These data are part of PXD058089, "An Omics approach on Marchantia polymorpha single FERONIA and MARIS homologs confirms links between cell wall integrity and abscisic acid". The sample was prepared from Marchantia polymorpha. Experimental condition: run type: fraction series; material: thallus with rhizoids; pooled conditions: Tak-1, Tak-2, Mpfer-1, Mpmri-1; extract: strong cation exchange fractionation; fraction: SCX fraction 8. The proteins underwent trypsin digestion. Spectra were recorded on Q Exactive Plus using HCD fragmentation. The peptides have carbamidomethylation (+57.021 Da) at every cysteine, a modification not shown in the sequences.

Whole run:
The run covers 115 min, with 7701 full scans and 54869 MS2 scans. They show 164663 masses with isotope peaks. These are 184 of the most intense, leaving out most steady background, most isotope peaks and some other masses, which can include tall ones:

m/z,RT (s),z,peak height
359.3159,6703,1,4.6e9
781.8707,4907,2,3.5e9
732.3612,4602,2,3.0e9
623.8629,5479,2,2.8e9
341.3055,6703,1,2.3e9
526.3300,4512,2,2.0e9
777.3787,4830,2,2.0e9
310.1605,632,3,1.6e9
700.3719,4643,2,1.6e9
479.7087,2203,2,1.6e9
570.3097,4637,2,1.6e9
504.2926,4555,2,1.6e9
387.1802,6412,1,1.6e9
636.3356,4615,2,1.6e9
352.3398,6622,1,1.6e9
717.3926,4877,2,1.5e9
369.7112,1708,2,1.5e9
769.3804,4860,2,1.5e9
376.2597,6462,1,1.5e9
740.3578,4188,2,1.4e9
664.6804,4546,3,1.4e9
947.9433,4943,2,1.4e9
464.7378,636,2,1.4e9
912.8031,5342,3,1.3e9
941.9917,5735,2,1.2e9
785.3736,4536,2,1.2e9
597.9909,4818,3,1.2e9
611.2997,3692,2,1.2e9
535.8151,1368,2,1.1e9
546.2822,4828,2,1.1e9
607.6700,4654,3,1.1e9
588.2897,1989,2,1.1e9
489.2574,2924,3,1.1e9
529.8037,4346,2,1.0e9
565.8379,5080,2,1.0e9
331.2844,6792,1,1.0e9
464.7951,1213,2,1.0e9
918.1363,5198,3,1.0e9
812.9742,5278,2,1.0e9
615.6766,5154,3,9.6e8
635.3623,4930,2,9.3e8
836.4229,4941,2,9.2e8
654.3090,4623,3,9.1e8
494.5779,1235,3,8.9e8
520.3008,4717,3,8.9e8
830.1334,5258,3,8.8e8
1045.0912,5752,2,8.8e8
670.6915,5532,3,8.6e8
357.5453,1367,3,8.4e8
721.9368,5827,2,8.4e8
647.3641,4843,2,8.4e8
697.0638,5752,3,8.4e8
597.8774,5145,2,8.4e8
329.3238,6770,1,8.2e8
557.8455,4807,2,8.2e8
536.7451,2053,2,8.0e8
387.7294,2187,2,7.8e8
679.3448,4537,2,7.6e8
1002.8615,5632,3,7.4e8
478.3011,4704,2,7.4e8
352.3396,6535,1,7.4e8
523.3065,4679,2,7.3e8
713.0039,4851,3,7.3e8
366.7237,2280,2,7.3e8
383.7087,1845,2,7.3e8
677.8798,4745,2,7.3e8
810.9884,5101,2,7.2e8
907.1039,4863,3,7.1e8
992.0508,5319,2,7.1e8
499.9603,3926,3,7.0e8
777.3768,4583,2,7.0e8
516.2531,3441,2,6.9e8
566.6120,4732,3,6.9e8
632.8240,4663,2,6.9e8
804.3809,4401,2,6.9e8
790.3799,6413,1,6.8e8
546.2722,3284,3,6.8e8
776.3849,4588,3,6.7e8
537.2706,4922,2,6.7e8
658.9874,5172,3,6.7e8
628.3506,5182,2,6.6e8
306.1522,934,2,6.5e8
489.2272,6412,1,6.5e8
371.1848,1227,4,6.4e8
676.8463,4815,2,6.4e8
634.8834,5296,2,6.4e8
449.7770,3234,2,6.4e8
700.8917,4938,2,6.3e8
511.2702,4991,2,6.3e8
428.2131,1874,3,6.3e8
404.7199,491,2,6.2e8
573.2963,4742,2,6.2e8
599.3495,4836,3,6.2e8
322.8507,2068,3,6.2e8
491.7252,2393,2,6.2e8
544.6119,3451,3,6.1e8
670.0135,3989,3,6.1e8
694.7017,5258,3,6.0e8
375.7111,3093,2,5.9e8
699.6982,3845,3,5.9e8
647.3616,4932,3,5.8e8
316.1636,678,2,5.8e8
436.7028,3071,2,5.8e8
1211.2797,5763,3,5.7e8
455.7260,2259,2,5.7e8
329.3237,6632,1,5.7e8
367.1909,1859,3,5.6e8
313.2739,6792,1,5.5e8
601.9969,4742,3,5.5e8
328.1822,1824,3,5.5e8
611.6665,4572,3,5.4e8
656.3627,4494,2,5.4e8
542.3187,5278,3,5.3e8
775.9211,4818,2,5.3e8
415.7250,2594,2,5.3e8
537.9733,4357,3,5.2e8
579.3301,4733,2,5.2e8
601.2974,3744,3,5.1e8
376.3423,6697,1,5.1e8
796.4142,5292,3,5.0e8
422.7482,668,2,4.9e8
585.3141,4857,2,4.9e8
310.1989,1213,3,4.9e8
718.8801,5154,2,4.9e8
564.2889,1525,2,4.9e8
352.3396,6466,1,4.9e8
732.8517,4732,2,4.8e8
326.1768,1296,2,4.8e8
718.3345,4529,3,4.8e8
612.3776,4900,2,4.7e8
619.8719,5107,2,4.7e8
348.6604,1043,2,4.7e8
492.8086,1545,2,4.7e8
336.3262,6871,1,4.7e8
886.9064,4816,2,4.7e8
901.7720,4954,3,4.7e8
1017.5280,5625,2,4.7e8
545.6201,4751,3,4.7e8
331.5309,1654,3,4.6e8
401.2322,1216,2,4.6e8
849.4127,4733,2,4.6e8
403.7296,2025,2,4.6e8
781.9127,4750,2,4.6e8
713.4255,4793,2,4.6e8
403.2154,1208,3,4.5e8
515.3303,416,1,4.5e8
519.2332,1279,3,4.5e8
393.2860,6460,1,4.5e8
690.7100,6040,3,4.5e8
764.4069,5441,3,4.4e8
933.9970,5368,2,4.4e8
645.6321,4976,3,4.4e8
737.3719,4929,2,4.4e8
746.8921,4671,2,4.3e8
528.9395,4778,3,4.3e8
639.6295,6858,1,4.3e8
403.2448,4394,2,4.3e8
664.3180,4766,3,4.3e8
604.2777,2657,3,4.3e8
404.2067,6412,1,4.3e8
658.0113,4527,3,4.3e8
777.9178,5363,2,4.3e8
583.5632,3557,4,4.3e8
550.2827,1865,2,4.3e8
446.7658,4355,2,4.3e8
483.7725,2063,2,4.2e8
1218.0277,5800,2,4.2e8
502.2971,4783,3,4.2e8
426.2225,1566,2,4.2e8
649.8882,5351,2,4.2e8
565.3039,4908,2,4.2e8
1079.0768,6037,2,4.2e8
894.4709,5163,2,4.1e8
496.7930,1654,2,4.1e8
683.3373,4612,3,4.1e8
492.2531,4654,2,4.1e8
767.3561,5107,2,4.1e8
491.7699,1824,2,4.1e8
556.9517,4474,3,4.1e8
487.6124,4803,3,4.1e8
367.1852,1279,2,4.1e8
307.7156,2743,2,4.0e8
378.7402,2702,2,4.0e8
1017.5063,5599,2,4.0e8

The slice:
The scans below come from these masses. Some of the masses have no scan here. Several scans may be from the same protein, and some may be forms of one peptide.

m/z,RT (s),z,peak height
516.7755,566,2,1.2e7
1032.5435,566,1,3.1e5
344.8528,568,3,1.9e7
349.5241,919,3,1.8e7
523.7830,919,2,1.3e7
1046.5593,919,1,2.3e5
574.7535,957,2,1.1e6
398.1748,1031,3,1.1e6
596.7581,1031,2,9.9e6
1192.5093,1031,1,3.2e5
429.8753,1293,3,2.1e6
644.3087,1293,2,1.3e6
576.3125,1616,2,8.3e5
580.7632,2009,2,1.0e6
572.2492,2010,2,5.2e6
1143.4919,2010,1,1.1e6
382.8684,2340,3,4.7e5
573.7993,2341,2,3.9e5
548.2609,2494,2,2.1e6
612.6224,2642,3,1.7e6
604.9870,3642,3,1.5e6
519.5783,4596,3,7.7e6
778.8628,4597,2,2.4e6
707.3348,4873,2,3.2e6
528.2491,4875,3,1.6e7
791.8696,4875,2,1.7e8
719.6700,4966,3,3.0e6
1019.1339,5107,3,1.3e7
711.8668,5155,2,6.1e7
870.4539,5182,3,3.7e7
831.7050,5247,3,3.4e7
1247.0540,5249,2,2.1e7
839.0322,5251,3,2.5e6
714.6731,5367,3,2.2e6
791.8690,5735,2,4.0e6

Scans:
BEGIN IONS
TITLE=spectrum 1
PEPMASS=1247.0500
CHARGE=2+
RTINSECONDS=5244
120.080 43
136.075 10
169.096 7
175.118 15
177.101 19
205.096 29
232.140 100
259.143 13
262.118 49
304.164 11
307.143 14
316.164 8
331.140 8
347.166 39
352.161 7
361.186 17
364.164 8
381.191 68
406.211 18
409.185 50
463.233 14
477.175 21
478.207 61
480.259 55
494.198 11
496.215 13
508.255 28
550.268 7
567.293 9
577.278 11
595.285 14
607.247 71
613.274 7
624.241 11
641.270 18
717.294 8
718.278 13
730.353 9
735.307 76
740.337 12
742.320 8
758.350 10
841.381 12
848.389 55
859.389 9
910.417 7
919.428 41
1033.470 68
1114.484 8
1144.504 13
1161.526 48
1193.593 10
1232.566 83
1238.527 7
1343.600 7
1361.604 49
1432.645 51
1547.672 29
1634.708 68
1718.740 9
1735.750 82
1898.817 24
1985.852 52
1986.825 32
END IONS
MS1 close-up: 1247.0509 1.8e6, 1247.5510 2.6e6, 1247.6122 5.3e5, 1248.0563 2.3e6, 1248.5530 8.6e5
Peak labels: y1 = 175.12, y2 = 232.14, y3 = 347.17, y4 = 478.21, y5 = 607.25, y6 = 735.31, y7 = 848.39, y8 = 919.43, y9 = 1033.47, y10 = 1161.53, y11 = 1232.57, y12 = 1361.60, y13 = 1432.65, y14 = 1547.67, y15 = 1634.71, y16 = 1735.75, y17 = 1898.82, y18 = 1985.85, b2 = 205.10, b3 = 262.12, b4 = 409.19, b5 = 508.26, b6 = 595.29, b7 = 758.35, b8 = 859.39, y6-H2O = 717.29, y6-NH3 = 718.28, y10-NH3 = 1144.50, y12-H2O = 1343.60, b6-H2O = 577.28, b7-H2O = 740.34, b8-H2O = 841.38, b11-H2O = 1114.48, a2 = 177.10, a4 = 381.19, a5 = 480.26, a6 = 567.29, a7 = 730.35, prec-NH3++ = 1238.53, int. GFV = 304.16, F immonium = 120.08, Y immonium = 136.08
Candidate: GFGFVSYTSDAEAQNALQEMDGR
Est. probability: 0.99

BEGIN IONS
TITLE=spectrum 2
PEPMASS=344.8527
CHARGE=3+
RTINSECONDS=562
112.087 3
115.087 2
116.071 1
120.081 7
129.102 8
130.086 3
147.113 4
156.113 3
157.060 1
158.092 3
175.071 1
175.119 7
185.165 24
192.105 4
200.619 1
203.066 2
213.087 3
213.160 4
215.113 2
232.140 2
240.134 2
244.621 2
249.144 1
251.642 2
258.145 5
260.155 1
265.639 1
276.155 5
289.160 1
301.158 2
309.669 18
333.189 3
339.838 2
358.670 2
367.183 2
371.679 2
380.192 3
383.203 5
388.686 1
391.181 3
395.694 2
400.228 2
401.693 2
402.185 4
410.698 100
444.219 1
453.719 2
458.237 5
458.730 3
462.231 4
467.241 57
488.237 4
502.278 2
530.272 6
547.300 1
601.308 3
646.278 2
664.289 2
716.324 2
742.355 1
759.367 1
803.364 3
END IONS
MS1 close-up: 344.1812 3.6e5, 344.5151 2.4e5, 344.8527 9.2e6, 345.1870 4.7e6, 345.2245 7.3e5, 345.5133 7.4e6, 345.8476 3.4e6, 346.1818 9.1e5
Peak labels: y1 = 175.12, y2 = 232.14, y3 = 333.19, y4 = 462.23, y5++ = 309.67, y6++ = 367.18, y7++ = 410.70, y8++ = 467.24, b2 = 213.16, y1-NH3 = 158.09, y2-NH3 = 215.11, y4-H2O = 444.22, y5-NH3 = 601.31, y5-NH3++ = 301.16, y6-NH3++ = 358.67, y7-NH3 = 803.36, y7-H2O++ = 401.69, y7-NH3++ = 402.19, y8-H2O++ = 458.24, y8-NH3++ = 458.73, a2 = 185.17, int. SD-CO = 175.07, int. SD = 203.07, R-NH3 immonium = 112.09
Candidate: VISDRETGR
Est. probability: 0.99
Likely co-fragmented peptide: KRDFPDEK, charge 3, m/z 345.51; its peaks: y1 = 147.11, y2 = 276.16, y3 = 391.18, b3 = 400.23, y4 = 488.24, b4 = 547.30

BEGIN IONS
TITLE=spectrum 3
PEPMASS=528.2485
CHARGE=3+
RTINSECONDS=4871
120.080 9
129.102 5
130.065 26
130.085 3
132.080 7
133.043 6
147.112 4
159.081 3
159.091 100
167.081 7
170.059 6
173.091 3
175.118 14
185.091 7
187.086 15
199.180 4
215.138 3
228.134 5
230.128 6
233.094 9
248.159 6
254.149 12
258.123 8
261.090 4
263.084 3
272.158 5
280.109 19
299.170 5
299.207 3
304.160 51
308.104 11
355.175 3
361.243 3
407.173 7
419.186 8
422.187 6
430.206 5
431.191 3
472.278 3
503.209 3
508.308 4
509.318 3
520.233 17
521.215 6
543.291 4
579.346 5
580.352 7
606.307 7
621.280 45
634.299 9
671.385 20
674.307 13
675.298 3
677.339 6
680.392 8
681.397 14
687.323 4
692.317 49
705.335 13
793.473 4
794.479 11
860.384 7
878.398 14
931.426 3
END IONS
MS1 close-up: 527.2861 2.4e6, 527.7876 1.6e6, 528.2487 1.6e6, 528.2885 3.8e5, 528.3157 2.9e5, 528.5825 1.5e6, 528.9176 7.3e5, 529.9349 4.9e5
Peak labels: y1 = 175.12, y2 = 304.16, y3 = 419.19, y4 = 520.23, y5 = 621.28, y6 = 692.32, y7 = 878.40, b2 = 308.10, b3 = 407.17, b5 = 521.22, b6 = 634.30, b7 = 705.34, y6-H2O = 674.31, y7-H2O = 860.38, y7-NH3++ = 431.19, y8-H2O = 931.43, b5-H2O = 503.21, b7-H2O = 687.32, a1 = 133.04, a2 = 280.11, a6 = 606.31, a7 = 677.34, int. AT = 173.09, int. GGL = 228.13, int. AW-CO = 230.13, int. AW = 258.12, int. GGLA = 299.17, int. AWAT = 430.21, F immonium = 120.08, W immonium = 159.09
Candidate: CFVGGLAWATTDER
Est. probability: 0.99
Likely co-fragmented peptide: EMLTAFLTK, charge 2, m/z 527.29; its peaks: y1 = 147.11, y2 = 248.16, b2 = 261.09, y3 = 361.24, y4 = 508.31, y5 = 579.35, y6 = 680.39, y7 = 793.47

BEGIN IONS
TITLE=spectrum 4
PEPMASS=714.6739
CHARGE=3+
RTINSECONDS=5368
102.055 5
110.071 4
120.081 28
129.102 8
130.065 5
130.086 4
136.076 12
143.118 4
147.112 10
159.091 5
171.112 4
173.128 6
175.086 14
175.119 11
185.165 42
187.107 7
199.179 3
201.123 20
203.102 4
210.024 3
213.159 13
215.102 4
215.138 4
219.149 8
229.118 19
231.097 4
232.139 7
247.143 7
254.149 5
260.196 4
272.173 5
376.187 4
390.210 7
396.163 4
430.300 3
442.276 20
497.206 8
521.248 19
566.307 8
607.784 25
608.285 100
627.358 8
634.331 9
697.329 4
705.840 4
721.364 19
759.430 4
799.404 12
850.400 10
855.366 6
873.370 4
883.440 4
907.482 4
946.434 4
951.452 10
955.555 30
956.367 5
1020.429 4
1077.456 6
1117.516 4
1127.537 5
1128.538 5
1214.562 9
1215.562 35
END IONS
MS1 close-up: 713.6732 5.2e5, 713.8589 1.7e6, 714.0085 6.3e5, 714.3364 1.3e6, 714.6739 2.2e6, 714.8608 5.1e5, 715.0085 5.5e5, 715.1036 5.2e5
Peak labels: y1 = 175.12, y3 = 390.21, y4 = 521.25, y5 = 634.33, y6 = 721.36, y7 = 850.40, y8 = 951.45, b7 = 873.37, b8 = 1020.43, b9 = 1077.46, b7-H2O = 855.37, a1 = 102.06, H immonium = 110.07, F immonium = 120.08, Y immonium = 136.08
Candidate: EYDTHNLFGLTESIMTNR isolated at M+1
Est. probability: 0.99

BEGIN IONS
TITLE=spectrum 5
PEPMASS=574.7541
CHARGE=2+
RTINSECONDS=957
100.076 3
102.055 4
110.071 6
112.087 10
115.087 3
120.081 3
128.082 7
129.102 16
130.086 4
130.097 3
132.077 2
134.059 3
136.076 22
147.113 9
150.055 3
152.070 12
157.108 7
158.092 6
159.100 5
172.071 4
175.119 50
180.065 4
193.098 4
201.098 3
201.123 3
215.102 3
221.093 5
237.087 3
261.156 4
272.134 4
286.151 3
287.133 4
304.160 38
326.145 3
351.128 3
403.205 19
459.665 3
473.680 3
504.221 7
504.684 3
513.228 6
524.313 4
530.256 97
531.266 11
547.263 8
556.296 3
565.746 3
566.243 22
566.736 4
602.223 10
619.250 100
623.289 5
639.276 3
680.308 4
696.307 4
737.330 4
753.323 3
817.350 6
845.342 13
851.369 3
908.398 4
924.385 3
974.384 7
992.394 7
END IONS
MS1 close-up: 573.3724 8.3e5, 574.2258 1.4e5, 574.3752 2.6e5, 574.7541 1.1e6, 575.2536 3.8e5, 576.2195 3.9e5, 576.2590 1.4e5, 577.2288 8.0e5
Peak labels: y1 = 175.12, y2 = 304.16, y4 = 530.26, y8 = 992.39, b4 = 504.22, b5 = 619.25, b7 = 845.34, b8 = 974.38, y1-H2O = 157.11, y1-NH3 = 158.09, y2-H2O = 286.15, y2-NH3 = 287.13, y4-NH3 = 513.23, b5-NH3 = 602.22, a7 = 817.35, prec-H2O++ = 565.75, prec-NH3++ = 566.24, E immonium = 102.06, R-NH3 immonium = 112.09
Candidate: RSMEDPEER
Est. probability: 0.99

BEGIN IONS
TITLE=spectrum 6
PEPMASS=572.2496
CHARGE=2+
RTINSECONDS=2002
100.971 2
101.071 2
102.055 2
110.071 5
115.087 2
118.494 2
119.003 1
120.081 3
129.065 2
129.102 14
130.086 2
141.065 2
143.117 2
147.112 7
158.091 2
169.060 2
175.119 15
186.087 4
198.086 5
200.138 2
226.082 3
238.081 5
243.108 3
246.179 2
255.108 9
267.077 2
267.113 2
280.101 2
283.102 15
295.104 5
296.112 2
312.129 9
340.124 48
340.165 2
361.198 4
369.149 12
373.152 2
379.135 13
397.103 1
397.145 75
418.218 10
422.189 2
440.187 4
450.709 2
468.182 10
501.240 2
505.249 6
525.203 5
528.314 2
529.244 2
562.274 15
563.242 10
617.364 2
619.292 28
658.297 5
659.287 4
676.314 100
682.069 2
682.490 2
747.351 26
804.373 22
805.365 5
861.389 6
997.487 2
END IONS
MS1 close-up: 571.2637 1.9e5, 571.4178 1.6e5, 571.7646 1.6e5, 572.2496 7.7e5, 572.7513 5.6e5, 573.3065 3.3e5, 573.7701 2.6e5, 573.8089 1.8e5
Peak labels: y1 = 175.12, y2 = 361.20, y3 = 418.22, y4 = 505.25, y5 = 562.27, y6 = 619.29, y7 = 676.31, y8 = 747.35, y9 = 804.37, y10 = 861.39, b2 = 169.06, b3 = 226.08, b4 = 283.10, b5 = 340.12, b6 = 397.15, b7 = 468.18, b8 = 525.20, y1-NH3 = 158.09, y7-H2O = 658.30, y7-NH3 = 659.29, y11-H2O++ = 450.71, b6-H2O = 379.14, a2 = 141.07, a3 = 198.09, a4 = 255.11, a5 = 312.13, a6 = 369.15, a7 = 440.19, prec-H2O++ = 563.24, int. GA = 129.07, int. GGA = 186.09, int. GGGA = 243.11, Q immonium = 101.07
Candidate: [Gln->pyro-Glu]-QGGGGGAGGGSGWR
Est. probability: 0.99

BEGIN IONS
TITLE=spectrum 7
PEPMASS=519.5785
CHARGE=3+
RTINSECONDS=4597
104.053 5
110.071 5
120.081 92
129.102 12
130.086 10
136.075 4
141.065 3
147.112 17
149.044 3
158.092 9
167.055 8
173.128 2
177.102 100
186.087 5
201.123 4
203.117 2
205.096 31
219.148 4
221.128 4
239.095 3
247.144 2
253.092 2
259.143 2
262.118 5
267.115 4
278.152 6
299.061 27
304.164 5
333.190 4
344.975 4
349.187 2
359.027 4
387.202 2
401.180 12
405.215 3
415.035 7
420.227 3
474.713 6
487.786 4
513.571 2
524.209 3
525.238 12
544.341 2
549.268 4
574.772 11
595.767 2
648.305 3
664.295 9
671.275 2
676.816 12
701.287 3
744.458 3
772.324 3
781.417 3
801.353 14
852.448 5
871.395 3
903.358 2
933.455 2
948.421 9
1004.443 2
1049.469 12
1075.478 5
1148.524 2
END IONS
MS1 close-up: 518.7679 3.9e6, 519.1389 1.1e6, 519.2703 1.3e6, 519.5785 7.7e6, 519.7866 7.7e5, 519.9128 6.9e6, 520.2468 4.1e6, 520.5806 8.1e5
Peak labels: y1 = 147.11, y2 = 278.15, y3 = 349.19, y4 = 420.23, y5 = 549.27, y6 = 664.30, y7 = 801.35, y7++ = 401.18, y8 = 948.42, y8++ = 474.71, y9 = 1049.47, y9++ = 525.24, y10++ = 574.77, y11++ = 648.31, y12++ = 676.82, b2 = 205.10, b3 = 262.12, y1-H2O = 129.10, y1-NH3 = 130.09, b11-H2O++ = 595.77, a2 = 177.10, prec-H2O+++ = 513.57, int. VT-CO = 173.13, int. VT = 201.12, int. FV-CO = 219.15, int. FV = 247.14, int. HD = 253.09, int. GFV = 304.16, int. GFVT = 405.22, M immonium = 104.05, H immonium = 110.07, F immonium = 120.08
Candidate: GFGFVTFHDEAAMK
Est. probability: 0.99

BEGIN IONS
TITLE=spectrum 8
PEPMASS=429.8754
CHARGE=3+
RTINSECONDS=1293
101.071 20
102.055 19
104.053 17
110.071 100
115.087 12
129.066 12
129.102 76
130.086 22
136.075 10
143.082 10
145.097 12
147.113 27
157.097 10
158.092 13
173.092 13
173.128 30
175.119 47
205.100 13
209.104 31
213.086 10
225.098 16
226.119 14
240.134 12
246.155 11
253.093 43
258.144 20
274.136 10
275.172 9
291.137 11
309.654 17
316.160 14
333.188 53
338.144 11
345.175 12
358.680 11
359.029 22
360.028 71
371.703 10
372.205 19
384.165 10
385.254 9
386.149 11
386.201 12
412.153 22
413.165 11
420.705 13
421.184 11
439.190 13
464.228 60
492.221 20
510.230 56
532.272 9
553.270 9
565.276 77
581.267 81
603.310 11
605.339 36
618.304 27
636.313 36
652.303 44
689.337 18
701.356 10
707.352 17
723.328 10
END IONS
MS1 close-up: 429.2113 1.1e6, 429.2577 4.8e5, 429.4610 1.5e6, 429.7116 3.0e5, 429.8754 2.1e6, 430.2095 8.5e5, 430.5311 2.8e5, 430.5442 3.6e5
Peak labels: y1 = 175.12, y2 = 246.16, y3 = 333.19, y4 = 464.23, y5 = 565.28, y6 = 636.31, y7 = 707.35, b2 = 209.10, b3 = 338.14, b4 = 439.19, b5 = 510.23, b6 = 581.27, b6++ = 291.14, b7 = 652.30, y1-NH3 = 158.09, y3-NH3 = 316.16, y5-H2O++ = 274.14, y6-H2O = 618.30, y6-H2O++ = 309.65, y7-H2O = 689.34, y7-H2O++ = 345.18, b4-H2O = 421.18, b5-H2O = 492.22, a6 = 553.27, int. AA-CO = 115.09, int. AA = 143.08, int. TA-CO = 145.10, int. TA = 173.09, E immonium = 102.06, M immonium = 104.05, H immonium = 110.07
Candidate: HAETAAAATMSAR
Est. probability: 0.99

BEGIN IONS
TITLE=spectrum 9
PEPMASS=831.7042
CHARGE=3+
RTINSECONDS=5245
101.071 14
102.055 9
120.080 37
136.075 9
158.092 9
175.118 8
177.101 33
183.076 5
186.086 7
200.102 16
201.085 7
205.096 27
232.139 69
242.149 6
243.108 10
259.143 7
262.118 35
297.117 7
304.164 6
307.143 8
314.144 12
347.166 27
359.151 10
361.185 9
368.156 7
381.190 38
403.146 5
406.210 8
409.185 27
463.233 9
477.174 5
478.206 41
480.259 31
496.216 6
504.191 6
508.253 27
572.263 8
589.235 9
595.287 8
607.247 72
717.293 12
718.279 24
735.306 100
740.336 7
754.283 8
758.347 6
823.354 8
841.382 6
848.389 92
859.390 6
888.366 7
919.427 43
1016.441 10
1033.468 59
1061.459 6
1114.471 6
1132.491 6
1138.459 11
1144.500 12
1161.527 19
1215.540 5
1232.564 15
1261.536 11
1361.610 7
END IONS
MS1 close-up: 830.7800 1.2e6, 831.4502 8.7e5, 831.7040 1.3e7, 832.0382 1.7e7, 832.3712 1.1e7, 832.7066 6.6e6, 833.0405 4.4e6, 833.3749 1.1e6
The same neutral mass as scan 1, at another charge and at about the same time. Shared peaks include that scan's y5, y6, y7, y8, y9, y10, y11 and y12.
Peak labels: y1 = 175.12, y2 = 232.14, y3 = 347.17, y4 = 478.21, y5 = 607.25, y6 = 735.31, y6++ = 368.16, y7 = 848.39, y8 = 919.43, y9 = 1033.47, y10 = 1161.53, y11 = 1232.56, y12 = 1361.61, b2 = 205.10, b3 = 262.12, b4 = 409.19, b5 = 508.25, b6 = 595.29, b7 = 758.35, b8 = 859.39, b10 = 1061.46, b11 = 1132.49, b12 = 1261.54, y1-NH3 = 158.09, y5-H2O = 589.24, y6-H2O = 717.29, y6-NH3 = 718.28, y6-H2O++ = 359.15, y9-NH3 = 1016.44, y10-NH3 = 1144.50, y10-H2O++ = 572.26, y11-NH3 = 1215.54, b7-H2O = 740.34, b8-H2O = 841.38, b11-H2O = 1114.47, a2 = 177.10, a4 = 381.19, a5 = 480.26, int. AE-H2O = 183.08, int. NA = 186.09, int. AQ = 200.10, int. AE = 201.09, int. LQ = 242.15, int. QN = 243.11, int. GFV = 304.16, int. AQN = 314.14, int. SDAE = 403.15, Q immonium = 101.07, E immonium = 102.06, F immonium = 120.08, Y immonium = 136.08
Candidate: GFGFVSYTSDAEAQNALQEMDGR
Est. probability: 0.99

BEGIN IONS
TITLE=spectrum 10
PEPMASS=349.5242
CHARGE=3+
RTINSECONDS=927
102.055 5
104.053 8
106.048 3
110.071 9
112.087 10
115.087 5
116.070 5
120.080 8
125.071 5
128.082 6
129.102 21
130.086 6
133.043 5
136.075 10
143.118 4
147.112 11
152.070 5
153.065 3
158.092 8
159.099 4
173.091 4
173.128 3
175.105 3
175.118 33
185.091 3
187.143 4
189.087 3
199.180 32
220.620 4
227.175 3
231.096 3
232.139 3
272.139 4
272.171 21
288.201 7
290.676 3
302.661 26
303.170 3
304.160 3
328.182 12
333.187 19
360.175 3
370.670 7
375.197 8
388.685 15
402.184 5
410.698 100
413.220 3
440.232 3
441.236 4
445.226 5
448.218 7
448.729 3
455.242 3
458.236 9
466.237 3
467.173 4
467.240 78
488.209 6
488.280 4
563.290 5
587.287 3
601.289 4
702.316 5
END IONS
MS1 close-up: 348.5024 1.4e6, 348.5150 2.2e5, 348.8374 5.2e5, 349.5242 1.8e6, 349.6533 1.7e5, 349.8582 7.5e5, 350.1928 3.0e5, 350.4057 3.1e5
Peak labels: y1 = 175.12, y2 = 232.14, y3 = 333.19, y4 = 448.22, y5++ = 302.66, y6++ = 360.18, y7++ = 410.70, y8++ = 467.24, b2 = 227.18, y1-NH3 = 158.09, y5-NH3 = 587.29, y6-NH3 = 702.32, y7-NH3++ = 402.18, y8-H2O++ = 458.24, a2 = 199.18, int. TDRD = 488.21, R-NH3 immonium = 112.09
Candidate: IITDRDTGR
Est. probability: 0.99

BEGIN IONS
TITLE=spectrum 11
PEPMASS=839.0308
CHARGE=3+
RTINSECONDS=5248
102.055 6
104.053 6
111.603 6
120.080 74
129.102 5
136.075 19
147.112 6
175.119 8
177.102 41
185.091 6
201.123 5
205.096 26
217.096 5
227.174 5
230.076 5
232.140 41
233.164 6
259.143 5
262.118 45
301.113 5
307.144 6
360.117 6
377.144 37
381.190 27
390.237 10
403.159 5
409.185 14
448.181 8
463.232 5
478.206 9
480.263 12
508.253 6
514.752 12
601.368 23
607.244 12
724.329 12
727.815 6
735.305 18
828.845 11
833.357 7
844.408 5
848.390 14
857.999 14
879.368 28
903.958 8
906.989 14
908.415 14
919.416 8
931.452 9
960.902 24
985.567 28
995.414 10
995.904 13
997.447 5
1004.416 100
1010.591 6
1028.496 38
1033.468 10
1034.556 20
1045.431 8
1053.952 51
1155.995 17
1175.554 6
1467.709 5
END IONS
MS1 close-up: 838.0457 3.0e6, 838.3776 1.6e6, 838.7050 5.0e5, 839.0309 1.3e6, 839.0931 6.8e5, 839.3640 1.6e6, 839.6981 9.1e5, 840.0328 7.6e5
Compared with scan 9, the neutral mass is about 21.98 Da heavier. The peaks in common include that scan's b5, y1, y2, y4, y5, y6, y7 and y9.
Peak labels: y1 = 175.12, y2 = 232.14, y4 = 478.21, y5 = 607.24, y6 = 735.31, y7 = 848.39, y9 = 1033.47, y13++ = 727.82, y15++ = 828.85, y16++ = 879.37, y17++ = 960.90, y18++ = 1004.42, y19++ = 1053.95, y21++ = 1156.00, b2 = 205.10, b3 = 262.12, b4 = 409.19, b5 = 508.25, y18-H2O++ = 995.41, y18-NH3++ = 995.90, y19-NH3++ = 1045.43, a2 = 177.10, a4 = 381.19, prec-NH3+++ = 833.36, E immonium = 102.06, M immonium = 104.05, F immonium = 120.08, Y immonium = 136.08
Candidate: GFGFVSYTSDAEAQNALQEMDGR with a sodium ion in place of a proton (+21.982 Da); the site is not settled
Est. probability: 0.90

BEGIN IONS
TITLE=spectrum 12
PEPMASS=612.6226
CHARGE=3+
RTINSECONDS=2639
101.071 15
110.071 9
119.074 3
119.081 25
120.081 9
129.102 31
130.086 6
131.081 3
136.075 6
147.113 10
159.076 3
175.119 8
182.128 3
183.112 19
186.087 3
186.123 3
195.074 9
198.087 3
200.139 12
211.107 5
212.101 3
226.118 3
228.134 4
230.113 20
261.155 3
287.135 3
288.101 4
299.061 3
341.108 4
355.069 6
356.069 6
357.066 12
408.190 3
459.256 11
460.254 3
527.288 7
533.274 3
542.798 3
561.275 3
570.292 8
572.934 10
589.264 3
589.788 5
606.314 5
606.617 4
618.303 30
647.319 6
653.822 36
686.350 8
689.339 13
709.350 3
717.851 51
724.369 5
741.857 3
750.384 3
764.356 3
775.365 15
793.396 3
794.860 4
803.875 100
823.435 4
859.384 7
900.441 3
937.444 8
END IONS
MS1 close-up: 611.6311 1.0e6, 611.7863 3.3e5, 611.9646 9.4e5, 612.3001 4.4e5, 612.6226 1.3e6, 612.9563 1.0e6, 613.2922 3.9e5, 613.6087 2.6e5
Peak labels: y1 = 175.12, y7 = 647.32, y13++ = 589.79, y14++ = 618.30, y15++ = 653.82, y16++ = 689.34, y17++ = 717.85, y18++ = 775.37, y19++ = 803.88, b2 = 230.11, b3 = 287.14, y10-NH3 = 900.44, y20-NH3++ = 859.38, b2-H2O = 212.10, prec-H2O+++ = 606.62, int. QG = 186.09, Q immonium = 101.07, F immonium = 120.08
Candidate: TQGDGAAGGGFGGRPGGFGGR
Est. probability: 0.99

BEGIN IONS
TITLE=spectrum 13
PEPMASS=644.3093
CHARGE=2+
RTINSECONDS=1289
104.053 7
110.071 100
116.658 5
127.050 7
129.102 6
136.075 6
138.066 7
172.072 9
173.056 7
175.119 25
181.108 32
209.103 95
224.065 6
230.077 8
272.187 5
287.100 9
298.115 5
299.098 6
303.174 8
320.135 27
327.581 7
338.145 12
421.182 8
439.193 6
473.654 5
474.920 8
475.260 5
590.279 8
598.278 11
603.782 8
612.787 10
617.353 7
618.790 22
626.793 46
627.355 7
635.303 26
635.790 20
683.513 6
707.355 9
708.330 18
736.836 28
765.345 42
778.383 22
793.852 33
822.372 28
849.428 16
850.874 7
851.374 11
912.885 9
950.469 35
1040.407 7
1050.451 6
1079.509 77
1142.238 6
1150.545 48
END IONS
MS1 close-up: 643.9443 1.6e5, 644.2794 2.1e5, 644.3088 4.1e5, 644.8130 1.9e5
Same neutral mass as scan 8, in a different charge state and at about the same time. Shared peaks include that scan's b2, b3, b4, y1 and y7.
Peak labels: y1 = 175.12, y7 = 707.36, y8 = 778.38, y9 = 849.43, y10 = 950.47, y11 = 1079.51, y12 = 1150.55, b2 = 209.10, b3 = 338.15, b4 = 439.19, b3-H2O = 320.14, b4-H2O = 421.18, a2 = 181.11, prec-H2O++ = 635.30, prec-NH3++ = 635.79, M immonium = 104.05, H immonium = 110.07
Candidate: HAETAAAATMSAR
Est. probability: 0.99

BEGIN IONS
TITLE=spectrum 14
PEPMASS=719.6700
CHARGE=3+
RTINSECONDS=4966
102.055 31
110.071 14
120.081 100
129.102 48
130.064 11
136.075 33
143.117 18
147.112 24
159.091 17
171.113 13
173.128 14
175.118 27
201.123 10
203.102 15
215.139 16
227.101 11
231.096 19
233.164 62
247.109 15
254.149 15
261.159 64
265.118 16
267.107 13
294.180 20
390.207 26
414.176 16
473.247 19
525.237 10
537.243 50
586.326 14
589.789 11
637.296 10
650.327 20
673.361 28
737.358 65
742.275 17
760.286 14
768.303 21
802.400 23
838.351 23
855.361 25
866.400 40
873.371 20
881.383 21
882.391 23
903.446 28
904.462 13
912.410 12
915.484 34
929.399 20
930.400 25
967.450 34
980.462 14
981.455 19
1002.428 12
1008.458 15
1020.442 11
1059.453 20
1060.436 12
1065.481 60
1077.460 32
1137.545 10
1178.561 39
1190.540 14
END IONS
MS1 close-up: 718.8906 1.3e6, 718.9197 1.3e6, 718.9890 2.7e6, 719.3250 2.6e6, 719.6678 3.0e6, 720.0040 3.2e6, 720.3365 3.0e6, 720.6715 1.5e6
Peak labels: y1 = 175.12, y3 = 390.21, y4 = 537.24, y5 = 650.33, y6 = 737.36, y7 = 866.40, y8 = 967.45, y10 = 1137.55, b6 = 760.29, b7 = 873.37, b8 = 1020.44, b9 = 1077.46, b10 = 1190.54, y4-CH4SO = 473.25, y5-CH4SO = 586.33, y6-CH4SO = 673.36, y7-CH4SO = 802.40, y8-CH4SO = 903.45, b6-H2O = 742.28, b7-H2O = 855.36, b8-H2O = 1002.43, b9-H2O = 1059.45, b9-NH3 = 1060.44, b11-H2O++ = 637.30, a1 = 102.06, a2 = 265.12, int. GL-CO = 143.12, int. GL = 171.11, int. SI-CO = 173.13, int. SI = 201.12, int. TE-CO = 203.10, int. LT = 215.14, int. TE = 231.10, int. LF-CO = 233.16, int. LF = 261.16, H immonium = 110.07, F immonium = 120.08, Y immonium = 136.08
Candidate: EYDTHNLFGLTESIM[Oxidation]TNR
Est. probability: 0.99

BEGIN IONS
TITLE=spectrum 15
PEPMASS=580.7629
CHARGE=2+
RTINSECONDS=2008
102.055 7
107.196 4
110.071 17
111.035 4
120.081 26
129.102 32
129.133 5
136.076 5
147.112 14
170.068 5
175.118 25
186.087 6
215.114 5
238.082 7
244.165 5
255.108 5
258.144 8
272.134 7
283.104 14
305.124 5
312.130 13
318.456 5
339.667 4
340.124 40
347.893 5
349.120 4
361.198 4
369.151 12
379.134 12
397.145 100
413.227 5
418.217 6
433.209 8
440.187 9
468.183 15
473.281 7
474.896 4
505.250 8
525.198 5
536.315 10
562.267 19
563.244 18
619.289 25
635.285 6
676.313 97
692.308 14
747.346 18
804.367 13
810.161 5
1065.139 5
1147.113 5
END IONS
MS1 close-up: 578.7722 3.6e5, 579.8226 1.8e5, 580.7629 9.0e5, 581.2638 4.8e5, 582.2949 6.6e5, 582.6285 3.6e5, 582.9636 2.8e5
Against scan 6, this peptide measures about 17.03 Da heavier. Recurring here: scan 6's y2, y3, y4, y5, y6, y7, y8 and y9. Shifted by that mass: that scan's b2 to 186.09.
Peak labels: y1 = 175.12, y2 = 361.20, y3 = 418.22, y4 = 505.25, y5 = 562.27, y6 = 619.29, y7 = 676.31, y8 = 747.35, y9 = 804.37, b2 = 186.09, b4-NH3 = 283.10, b5-NH3 = 340.12, b6-NH3 = 397.15, b7-NH3 = 468.18, b8-NH3 = 525.20, a3 = 215.11
Candidate: QGGGGGAGGGSGWR
Est. probability: 0.99

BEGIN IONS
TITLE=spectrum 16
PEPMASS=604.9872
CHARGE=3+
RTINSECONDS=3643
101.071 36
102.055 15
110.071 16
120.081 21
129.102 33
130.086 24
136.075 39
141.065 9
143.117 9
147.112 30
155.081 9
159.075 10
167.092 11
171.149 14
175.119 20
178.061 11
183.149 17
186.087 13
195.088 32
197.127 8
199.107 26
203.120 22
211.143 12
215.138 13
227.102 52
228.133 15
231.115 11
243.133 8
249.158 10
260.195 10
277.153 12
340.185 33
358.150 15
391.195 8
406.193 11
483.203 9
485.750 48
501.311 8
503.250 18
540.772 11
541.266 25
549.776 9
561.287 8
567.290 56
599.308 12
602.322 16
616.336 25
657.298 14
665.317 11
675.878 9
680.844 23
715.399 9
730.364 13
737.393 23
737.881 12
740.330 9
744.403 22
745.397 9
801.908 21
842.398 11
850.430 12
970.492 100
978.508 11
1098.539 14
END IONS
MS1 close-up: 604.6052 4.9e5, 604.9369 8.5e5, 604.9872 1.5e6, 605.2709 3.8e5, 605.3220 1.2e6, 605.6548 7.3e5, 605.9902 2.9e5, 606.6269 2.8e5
Peak labels: y1 = 147.11, y4 = 501.31, y6 = 744.40, y8 = 970.49, y8++ = 485.75, y9 = 1098.54, y9++ = 549.78, y10++ = 599.31, y11++ = 680.84, y12++ = 737.39, y13++ = 801.91, y14++ = 850.43, y14+++ = 567.29, b2 = 211.14, b3 = 340.19, b5 = 616.34, b6 = 715.40, y1-H2O = 129.10, y1-NH3 = 130.09, y9-H2O++ = 540.77, y9-NH3++ = 541.27, a2 = 183.15, int. PT = 199.11, int. EI-CO = 215.14, int. PE = 227.10, int. VQ = 228.13, int. EI = 243.13, int. IY-CO = 249.16, int. IY = 277.15, int. YVQ = 391.20, int. EIY = 406.19, int. PEIY = 503.25, Q immonium = 101.07, E immonium = 102.06, Y immonium = 136.08
Candidate: LPEIYVQPEQDRPTK
Est. probability: 0.99

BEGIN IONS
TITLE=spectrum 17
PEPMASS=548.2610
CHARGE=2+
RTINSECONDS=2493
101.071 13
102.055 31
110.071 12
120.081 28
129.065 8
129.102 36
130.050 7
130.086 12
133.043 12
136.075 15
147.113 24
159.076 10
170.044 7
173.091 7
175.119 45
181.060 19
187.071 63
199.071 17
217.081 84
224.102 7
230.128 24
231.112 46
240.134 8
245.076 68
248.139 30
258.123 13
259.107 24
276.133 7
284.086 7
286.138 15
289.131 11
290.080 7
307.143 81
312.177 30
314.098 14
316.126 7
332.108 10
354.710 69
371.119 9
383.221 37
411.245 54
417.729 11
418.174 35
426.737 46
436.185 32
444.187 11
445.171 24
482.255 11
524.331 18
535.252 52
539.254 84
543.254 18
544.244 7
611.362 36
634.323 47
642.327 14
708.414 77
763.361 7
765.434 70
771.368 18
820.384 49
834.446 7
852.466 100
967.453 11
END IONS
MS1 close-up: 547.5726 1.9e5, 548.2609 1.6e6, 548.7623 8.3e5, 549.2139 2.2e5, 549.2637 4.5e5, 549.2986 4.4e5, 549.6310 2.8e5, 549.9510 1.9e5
Peak labels: y1 = 147.11, y2 = 307.14, y3 = 436.19, y4 = 535.25, y5 = 634.32, y6 = 763.36, y7 = 820.38, y8 = 967.45, b2 = 276.13, y1-H2O = 129.10, y1-NH3 = 130.09, y2-H2O = 289.13, y3-H2O = 418.17, b2-H2O = 258.12, b2-NH3 = 259.11, b3-NH3 = 316.13, b4-H2O = 444.19, b4-NH3 = 445.17, b5-H2O = 543.25, b5-NH3 = 544.24, b6-H2O = 642.33, b7-H2O = 771.37, a1 = 101.07, a2 = 248.14, prec-H2O++ = 539.25, int. GEV = 286.14, E immonium = 102.06, F immonium = 120.08, C(cam) immonium = 133.04
Candidate: QFGEVVECK
Est. probability: 0.99

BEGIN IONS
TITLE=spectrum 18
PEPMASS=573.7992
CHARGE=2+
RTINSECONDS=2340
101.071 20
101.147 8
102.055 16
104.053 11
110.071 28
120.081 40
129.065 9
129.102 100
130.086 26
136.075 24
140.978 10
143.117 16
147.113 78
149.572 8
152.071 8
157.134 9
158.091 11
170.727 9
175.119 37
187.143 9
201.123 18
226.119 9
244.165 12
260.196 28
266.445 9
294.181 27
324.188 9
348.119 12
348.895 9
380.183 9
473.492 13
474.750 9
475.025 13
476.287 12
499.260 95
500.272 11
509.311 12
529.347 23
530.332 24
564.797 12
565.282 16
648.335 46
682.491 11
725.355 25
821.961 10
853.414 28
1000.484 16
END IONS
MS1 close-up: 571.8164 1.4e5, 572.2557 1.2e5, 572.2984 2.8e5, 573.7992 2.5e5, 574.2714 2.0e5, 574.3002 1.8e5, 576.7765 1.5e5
Peak labels: y1 = 147.11, y2 = 294.18, y5 = 648.34, b4 = 499.26, b6 = 725.36, b7 = 853.41, b8 = 1000.48, y1-H2O = 129.10, y1-NH3 = 130.09, prec-H2O++ = 564.80, prec-NH3++ = 565.28, Q immonium = 101.07, E immonium = 102.06, F immonium = 120.08
Candidate: NRLDPEQFK
Est. probability: 0.98

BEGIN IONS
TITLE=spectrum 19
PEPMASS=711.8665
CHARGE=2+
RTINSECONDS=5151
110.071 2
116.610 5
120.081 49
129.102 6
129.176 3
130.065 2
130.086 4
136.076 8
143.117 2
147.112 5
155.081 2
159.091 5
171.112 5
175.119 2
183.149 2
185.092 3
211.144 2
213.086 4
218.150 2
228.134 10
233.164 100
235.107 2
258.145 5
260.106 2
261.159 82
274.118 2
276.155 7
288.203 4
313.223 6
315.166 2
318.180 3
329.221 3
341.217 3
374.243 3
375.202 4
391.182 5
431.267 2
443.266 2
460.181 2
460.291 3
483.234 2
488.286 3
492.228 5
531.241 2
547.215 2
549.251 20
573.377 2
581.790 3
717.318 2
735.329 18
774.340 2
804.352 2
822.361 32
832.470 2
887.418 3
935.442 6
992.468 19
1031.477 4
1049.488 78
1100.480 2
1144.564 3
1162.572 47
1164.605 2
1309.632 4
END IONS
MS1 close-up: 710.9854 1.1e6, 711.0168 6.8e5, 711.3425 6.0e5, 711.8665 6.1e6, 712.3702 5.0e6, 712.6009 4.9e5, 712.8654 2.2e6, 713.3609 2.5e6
Peak labels: y1 = 147.11, y2 = 276.16, y3 = 391.18, y4 = 492.23, y5 = 549.25, y6 = 735.33, y7 = 822.36, y8 = 935.44, y9 = 992.47, y10 = 1049.49, y11 = 1162.57, y11++ = 581.79, y12 = 1309.63, b2 = 261.16, b3 = 374.24, b4 = 431.27, b5 = 488.29, y1-H2O = 129.10, y1-NH3 = 130.09, y2-H2O = 258.15, y5-H2O = 531.24, y6-H2O = 717.32, y7-H2O = 804.35, y10-H2O = 1031.48, y11-H2O = 1144.56, a2 = 233.16, a5 = 460.29, int. IG-CO = 143.12, int. IG = 171.11, int. IGG = 228.13, int. SW = 274.12, int. GGLS = 315.17, int. FIG = 318.18, int. IGGL = 341.22, int. FIGG = 375.20, int. WGTD = 460.18, F immonium = 120.08, W immonium = 159.09
Candidate: LFIGGLSWGTDEK
Est. probability: 0.99

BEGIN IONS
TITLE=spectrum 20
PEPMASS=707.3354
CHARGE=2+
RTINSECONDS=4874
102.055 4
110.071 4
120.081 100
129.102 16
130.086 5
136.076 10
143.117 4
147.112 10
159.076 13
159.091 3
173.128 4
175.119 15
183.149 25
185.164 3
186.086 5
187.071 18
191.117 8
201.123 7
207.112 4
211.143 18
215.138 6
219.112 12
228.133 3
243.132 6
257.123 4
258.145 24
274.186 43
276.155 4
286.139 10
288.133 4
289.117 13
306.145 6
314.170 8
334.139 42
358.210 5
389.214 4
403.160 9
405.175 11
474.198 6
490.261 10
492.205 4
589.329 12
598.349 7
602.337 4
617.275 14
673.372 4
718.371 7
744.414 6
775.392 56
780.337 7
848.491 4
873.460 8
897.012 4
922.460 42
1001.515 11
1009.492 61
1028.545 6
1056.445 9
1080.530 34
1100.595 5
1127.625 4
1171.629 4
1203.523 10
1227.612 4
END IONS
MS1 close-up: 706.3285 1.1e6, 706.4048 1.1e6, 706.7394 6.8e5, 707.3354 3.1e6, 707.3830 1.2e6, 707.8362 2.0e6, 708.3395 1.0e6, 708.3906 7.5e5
Peak labels: y1 = 175.12, y2 = 274.19, y3 = 389.21, y4 = 490.26, y5 = 589.33, y6 = 718.37, y7 = 775.39, y8 = 922.46, y9 = 1009.49, y10 = 1080.53, b2 = 187.07, b3 = 334.14, b4 = 405.18, b5 = 492.21, b5-H2O = 474.20, a2 = 159.08, a3 = 306.15, int. VT-CO = 173.13, int. AF-CO = 191.12, int. VT = 201.12, int. AF = 219.11, int. GEV = 286.14, E immonium = 102.06, F immonium = 120.08
Candidate: DAFASFGEVTDVR
Est. probability: 0.99

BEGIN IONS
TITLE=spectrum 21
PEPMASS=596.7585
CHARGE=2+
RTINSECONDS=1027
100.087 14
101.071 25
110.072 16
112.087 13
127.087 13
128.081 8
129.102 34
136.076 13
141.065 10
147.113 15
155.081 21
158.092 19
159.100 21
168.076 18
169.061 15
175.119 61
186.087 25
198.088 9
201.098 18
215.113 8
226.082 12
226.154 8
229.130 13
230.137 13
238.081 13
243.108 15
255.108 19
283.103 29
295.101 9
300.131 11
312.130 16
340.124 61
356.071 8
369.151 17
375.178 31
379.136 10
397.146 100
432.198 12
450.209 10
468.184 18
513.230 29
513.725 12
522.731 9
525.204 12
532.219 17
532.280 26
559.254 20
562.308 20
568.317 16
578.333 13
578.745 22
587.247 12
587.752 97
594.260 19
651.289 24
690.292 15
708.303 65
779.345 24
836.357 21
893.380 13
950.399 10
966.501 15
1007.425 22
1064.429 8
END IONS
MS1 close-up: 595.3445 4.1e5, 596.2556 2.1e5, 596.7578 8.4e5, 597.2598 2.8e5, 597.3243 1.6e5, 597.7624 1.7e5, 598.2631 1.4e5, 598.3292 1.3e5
Compared with scan 15, the neutral mass is about 31.99 Da heavier. Recurring here: that scan's b2 and y1. Moved by the same mass: scan 15's y3 to 450.21, y5 to 594.26, y6 to 651.29, y7 to 708.30, y8 to 779.35.
Peak labels: y1 = 175.12, y3 = 450.21, y5 = 594.26, y6 = 651.29, y7 = 708.30, y8 = 779.35, y9 = 836.36, y10 = 893.38, y11 = 950.40, y12 = 1007.43, b2 = 186.09, b3 = 243.11, b4 = 300.13, y2-H2O = 375.18, y3-H2O = 432.20, y7-H2O = 690.29, b2-H2O = 168.08, b2-NH3 = 169.06, b3-NH3 = 226.08, b4-NH3 = 283.10, b5-NH3 = 340.12, b6-NH3 = 397.15, b7-NH3 = 468.18, b8-NH3 = 525.20, a1 = 101.07, a2 = 158.09, a3 = 215.11, prec-H2O++ = 587.75, R-NH3 immonium = 112.09
Candidate: QGGGGGAGGGSGW[Dioxidation]R
Est. probability: 0.90

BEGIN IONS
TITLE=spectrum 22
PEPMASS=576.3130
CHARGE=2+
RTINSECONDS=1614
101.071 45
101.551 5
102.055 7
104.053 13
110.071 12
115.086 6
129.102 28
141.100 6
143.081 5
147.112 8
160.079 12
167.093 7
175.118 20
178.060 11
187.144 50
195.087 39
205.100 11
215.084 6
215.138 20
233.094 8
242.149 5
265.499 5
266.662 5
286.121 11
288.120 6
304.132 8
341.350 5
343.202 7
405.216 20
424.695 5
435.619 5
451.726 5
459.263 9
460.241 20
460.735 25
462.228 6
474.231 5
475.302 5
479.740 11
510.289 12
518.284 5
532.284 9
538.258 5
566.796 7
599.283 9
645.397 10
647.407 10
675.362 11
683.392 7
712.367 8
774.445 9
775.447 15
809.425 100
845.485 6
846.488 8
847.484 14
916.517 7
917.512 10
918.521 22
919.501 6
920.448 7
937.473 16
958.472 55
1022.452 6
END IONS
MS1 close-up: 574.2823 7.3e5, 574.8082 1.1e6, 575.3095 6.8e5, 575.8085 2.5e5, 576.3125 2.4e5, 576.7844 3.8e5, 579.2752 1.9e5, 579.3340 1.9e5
Peak labels: y1 = 175.12, y4 = 462.23, y5 = 599.28, y6 = 712.37, y7 = 809.43, y7++ = 405.22, y8 = 937.47, b2 = 215.14, b3 = 343.20, y8-NH3 = 920.45, y8-H2O++ = 460.24, y8-NH3++ = 460.74, a2 = 187.14, int. TGE = 288.12, Q immonium = 101.07, E immonium = 102.06, H immonium = 110.07
Candidate: TLQPLHTGER
Est. probability: 0.99
Likely co-fragmented peptide: MTAAEAVATKR, charge 2, m/z 574.81; its peaks: b2 = 233.09, b3 = 304.13, y6 = 645.40, y7 = 774.45, y8 = 845.49, y9 = 916.52

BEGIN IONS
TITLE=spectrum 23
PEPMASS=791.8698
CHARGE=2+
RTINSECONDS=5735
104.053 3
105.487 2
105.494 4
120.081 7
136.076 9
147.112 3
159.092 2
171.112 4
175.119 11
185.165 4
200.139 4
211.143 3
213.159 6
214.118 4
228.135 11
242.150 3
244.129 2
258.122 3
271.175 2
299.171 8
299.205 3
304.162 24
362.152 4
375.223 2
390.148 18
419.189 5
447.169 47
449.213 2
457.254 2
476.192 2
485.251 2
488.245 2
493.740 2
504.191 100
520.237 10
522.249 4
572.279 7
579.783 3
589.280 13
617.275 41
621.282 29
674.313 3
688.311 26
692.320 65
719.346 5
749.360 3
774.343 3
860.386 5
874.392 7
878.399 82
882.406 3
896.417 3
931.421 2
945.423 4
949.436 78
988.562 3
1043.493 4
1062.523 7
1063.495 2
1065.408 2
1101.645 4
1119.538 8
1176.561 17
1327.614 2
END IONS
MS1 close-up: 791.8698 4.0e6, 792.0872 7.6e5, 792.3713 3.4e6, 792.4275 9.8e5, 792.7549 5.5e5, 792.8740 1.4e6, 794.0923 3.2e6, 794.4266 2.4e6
The same neutral mass as scan 3, at another charge, but 14 min later. Recurring here: that scan's y1, y2, y3, y4, y5, y6 and y7.
Peak labels: y1 = 175.12, y2 = 304.16, y3 = 419.19, y4 = 520.24, y5 = 621.28, y6 = 692.32, y7 = 878.40, y8 = 949.44, y9 = 1062.52, y10 = 1119.54, y11 = 1176.56, b10 = 1063.50, y6-H2O = 674.31, y7-H2O = 860.39, y8-H2O = 931.42, y11-H2O++ = 579.78, int. GL = 171.11, int. VGG = 214.12, int. GGL = 228.14, int. GLA = 242.15, int. AW = 258.12, int. GGLA = 299.17, int. TTDE = 447.17, F immonium = 120.08, W immonium = 159.09
Candidate: CFVGGLAWATTDER
Est. probability: 0.99
Likely co-fragmented peptide: CALQNAASVAGMVLTTQAIVVEK, charge 3, m/z 792.09; its peaks: y1 = 147.11, y3 = 375.22, y9 = 988.56, b11 = 1043.49, y10 = 1101.65

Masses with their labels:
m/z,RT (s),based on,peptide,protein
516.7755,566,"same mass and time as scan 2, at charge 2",VISDRETGR,RRM domain-containing protein (A0A176WRZ2)
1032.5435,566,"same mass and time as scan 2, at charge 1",VISDRETGR,RRM domain-containing protein (A0A176WRZ2)
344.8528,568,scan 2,VISDRETGR,RRM domain-containing protein (A0A176WRZ2)
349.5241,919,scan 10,IITDRDTGR,RRM domain-containing protein (A0A176WDC2)
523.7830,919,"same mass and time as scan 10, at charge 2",IITDRDTGR,RRM domain-containing protein (A0A176WDC2)
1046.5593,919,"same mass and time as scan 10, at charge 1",IITDRDTGR,RRM domain-containing protein (A0A176WDC2)
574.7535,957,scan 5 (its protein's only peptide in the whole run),RSMEDPEER,Uncharacterized protein (A0AAF6B8D8) (rests on one peptide)
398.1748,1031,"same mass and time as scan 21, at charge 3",QGGGGGAGGGSGW[Dioxidation]R,RRM domain-containing protein (A0A176WDC2)
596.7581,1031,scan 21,QGGGGGAGGGSGW[Dioxidation]R,RRM domain-containing protein (A0A176WDC2)
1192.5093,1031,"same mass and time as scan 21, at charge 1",QGGGGGAGGGSGW[Dioxidation]R,RRM domain-containing protein (A0A176WDC2)
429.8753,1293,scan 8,HAETAAAATMSAR,Ribosomal RNA-processing protein 14/surfeit locus protein 6 C-terminal domain-containing protein (A0A176VU80)
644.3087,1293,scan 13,HAETAAAATMSAR,Ribosomal RNA-processing protein 14/surfeit locus protein 6 C-terminal domain-containing protein (A0A176VU80)
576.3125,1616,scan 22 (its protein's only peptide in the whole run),TLQPLHTGER,Homeobox domain-containing protein (A0AAF6AP32) (rests on one peptide)
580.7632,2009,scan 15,QGGGGGAGGGSGWR,RRM domain-containing protein (A0A176WDC2)
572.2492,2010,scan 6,[Gln->pyro-Glu]-QGGGGGAGGGSGWR,RRM domain-containing protein (A0A176WDC2)
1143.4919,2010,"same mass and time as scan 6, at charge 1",[Gln->pyro-Glu]-QGGGGGAGGGSGWR,RRM domain-containing protein (A0A176WDC2)
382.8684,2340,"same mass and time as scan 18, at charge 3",NRLDPEQFK,Ribosomal RNA-processing protein 14/surfeit locus protein 6 C-terminal domain-containing protein (A0A176VU80)
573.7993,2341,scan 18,NRLDPEQFK,Ribosomal RNA-processing protein 14/surfeit locus protein 6 C-terminal domain-containing protein (A0A176VU80)
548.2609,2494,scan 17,QFGEVVECK,RRM domain-containing protein (A0A176WRZ2)
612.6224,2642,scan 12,TQGDGAAGGGFGGRPGGFGGR,RRM domain-containing protein (A0A176WDC2)
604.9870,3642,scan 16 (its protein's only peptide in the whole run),LPEIYVQPEQDRPTK,Fe2OG dioxygenase domain-containing protein (A0A176VEK7) (rests on one peptide)
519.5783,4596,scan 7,GFGFVTFHDEAAMK,RRM domain-containing protein (A0A176WRZ2)
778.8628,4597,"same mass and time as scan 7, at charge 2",GFGFVTFHDEAAMK,RRM domain-containing protein (A0A176WRZ2)
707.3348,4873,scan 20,DAFASFGEVTDVR,RRM domain-containing protein (A0A176WDC2)
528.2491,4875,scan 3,CFVGGLAWATTDER,RRM domain-containing protein (A0A176WRZ2)
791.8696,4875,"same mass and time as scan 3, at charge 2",CFVGGLAWATTDER,RRM domain-containing protein (A0A176WRZ2)
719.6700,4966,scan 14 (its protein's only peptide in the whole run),EYDTHNLFGLTESIM[Oxidation]TNR,alpha-glucosidase (A0A176VWP6) (rests on one peptide)
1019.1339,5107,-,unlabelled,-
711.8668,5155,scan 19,LFIGGLSWGTDEK,RRM domain-containing protein (A0A176WDC2)
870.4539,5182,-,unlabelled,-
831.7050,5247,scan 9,GFGFVSYTSDAEAQNALQEMDGR,RRM domain-containing protein (A0A176WDC2)
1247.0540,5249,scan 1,GFGFVSYTSDAEAQNALQEMDGR,RRM domain-containing protein (A0A176WDC2)
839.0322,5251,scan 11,"GFGFVSYTSDAEAQNALQEMDGR plus a sodium ion in place of a proton (+21.982 Da), site not determined",RRM domain-containing protein (A0A176WDC2)
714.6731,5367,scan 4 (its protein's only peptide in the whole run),EYDTHNLFGLTESIMTNR isolated at M+1,alpha-glucosidase (A0A176VWP6) (rests on one peptide)
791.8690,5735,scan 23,CFVGGLAWATTDER,RRM domain-containing protein (A0A176WRZ2)

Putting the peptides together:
- Scans 1, 6, 9, 10, 11, 12, 15, 19, 20 and 21: 6 peptides of RRM domain-containing protein (AXG93_4586s1000, A0A176WDC2). These scans cover residues 40-52, 56-77, 80-102, 118-138 and 144-157 of its 174 residues.
- Scans 2, 3, 7, 17 and 23: 4 peptides of RRM domain-containing protein (AXG93_3562s1000, A0A176WRZ2). These scans cover residues 48-61, 68-85 and 88-101 of its 227 residues.
- Scans 8, 13 and 18: 2 peptides of Ribosomal RNA-processing protein 14/surfeit locus protein 6 C-terminal domain-containing protein (AXG93_4343s1250, A0A176VU80). These scans cover residues 424-432 and 490-502 of its 708 residues.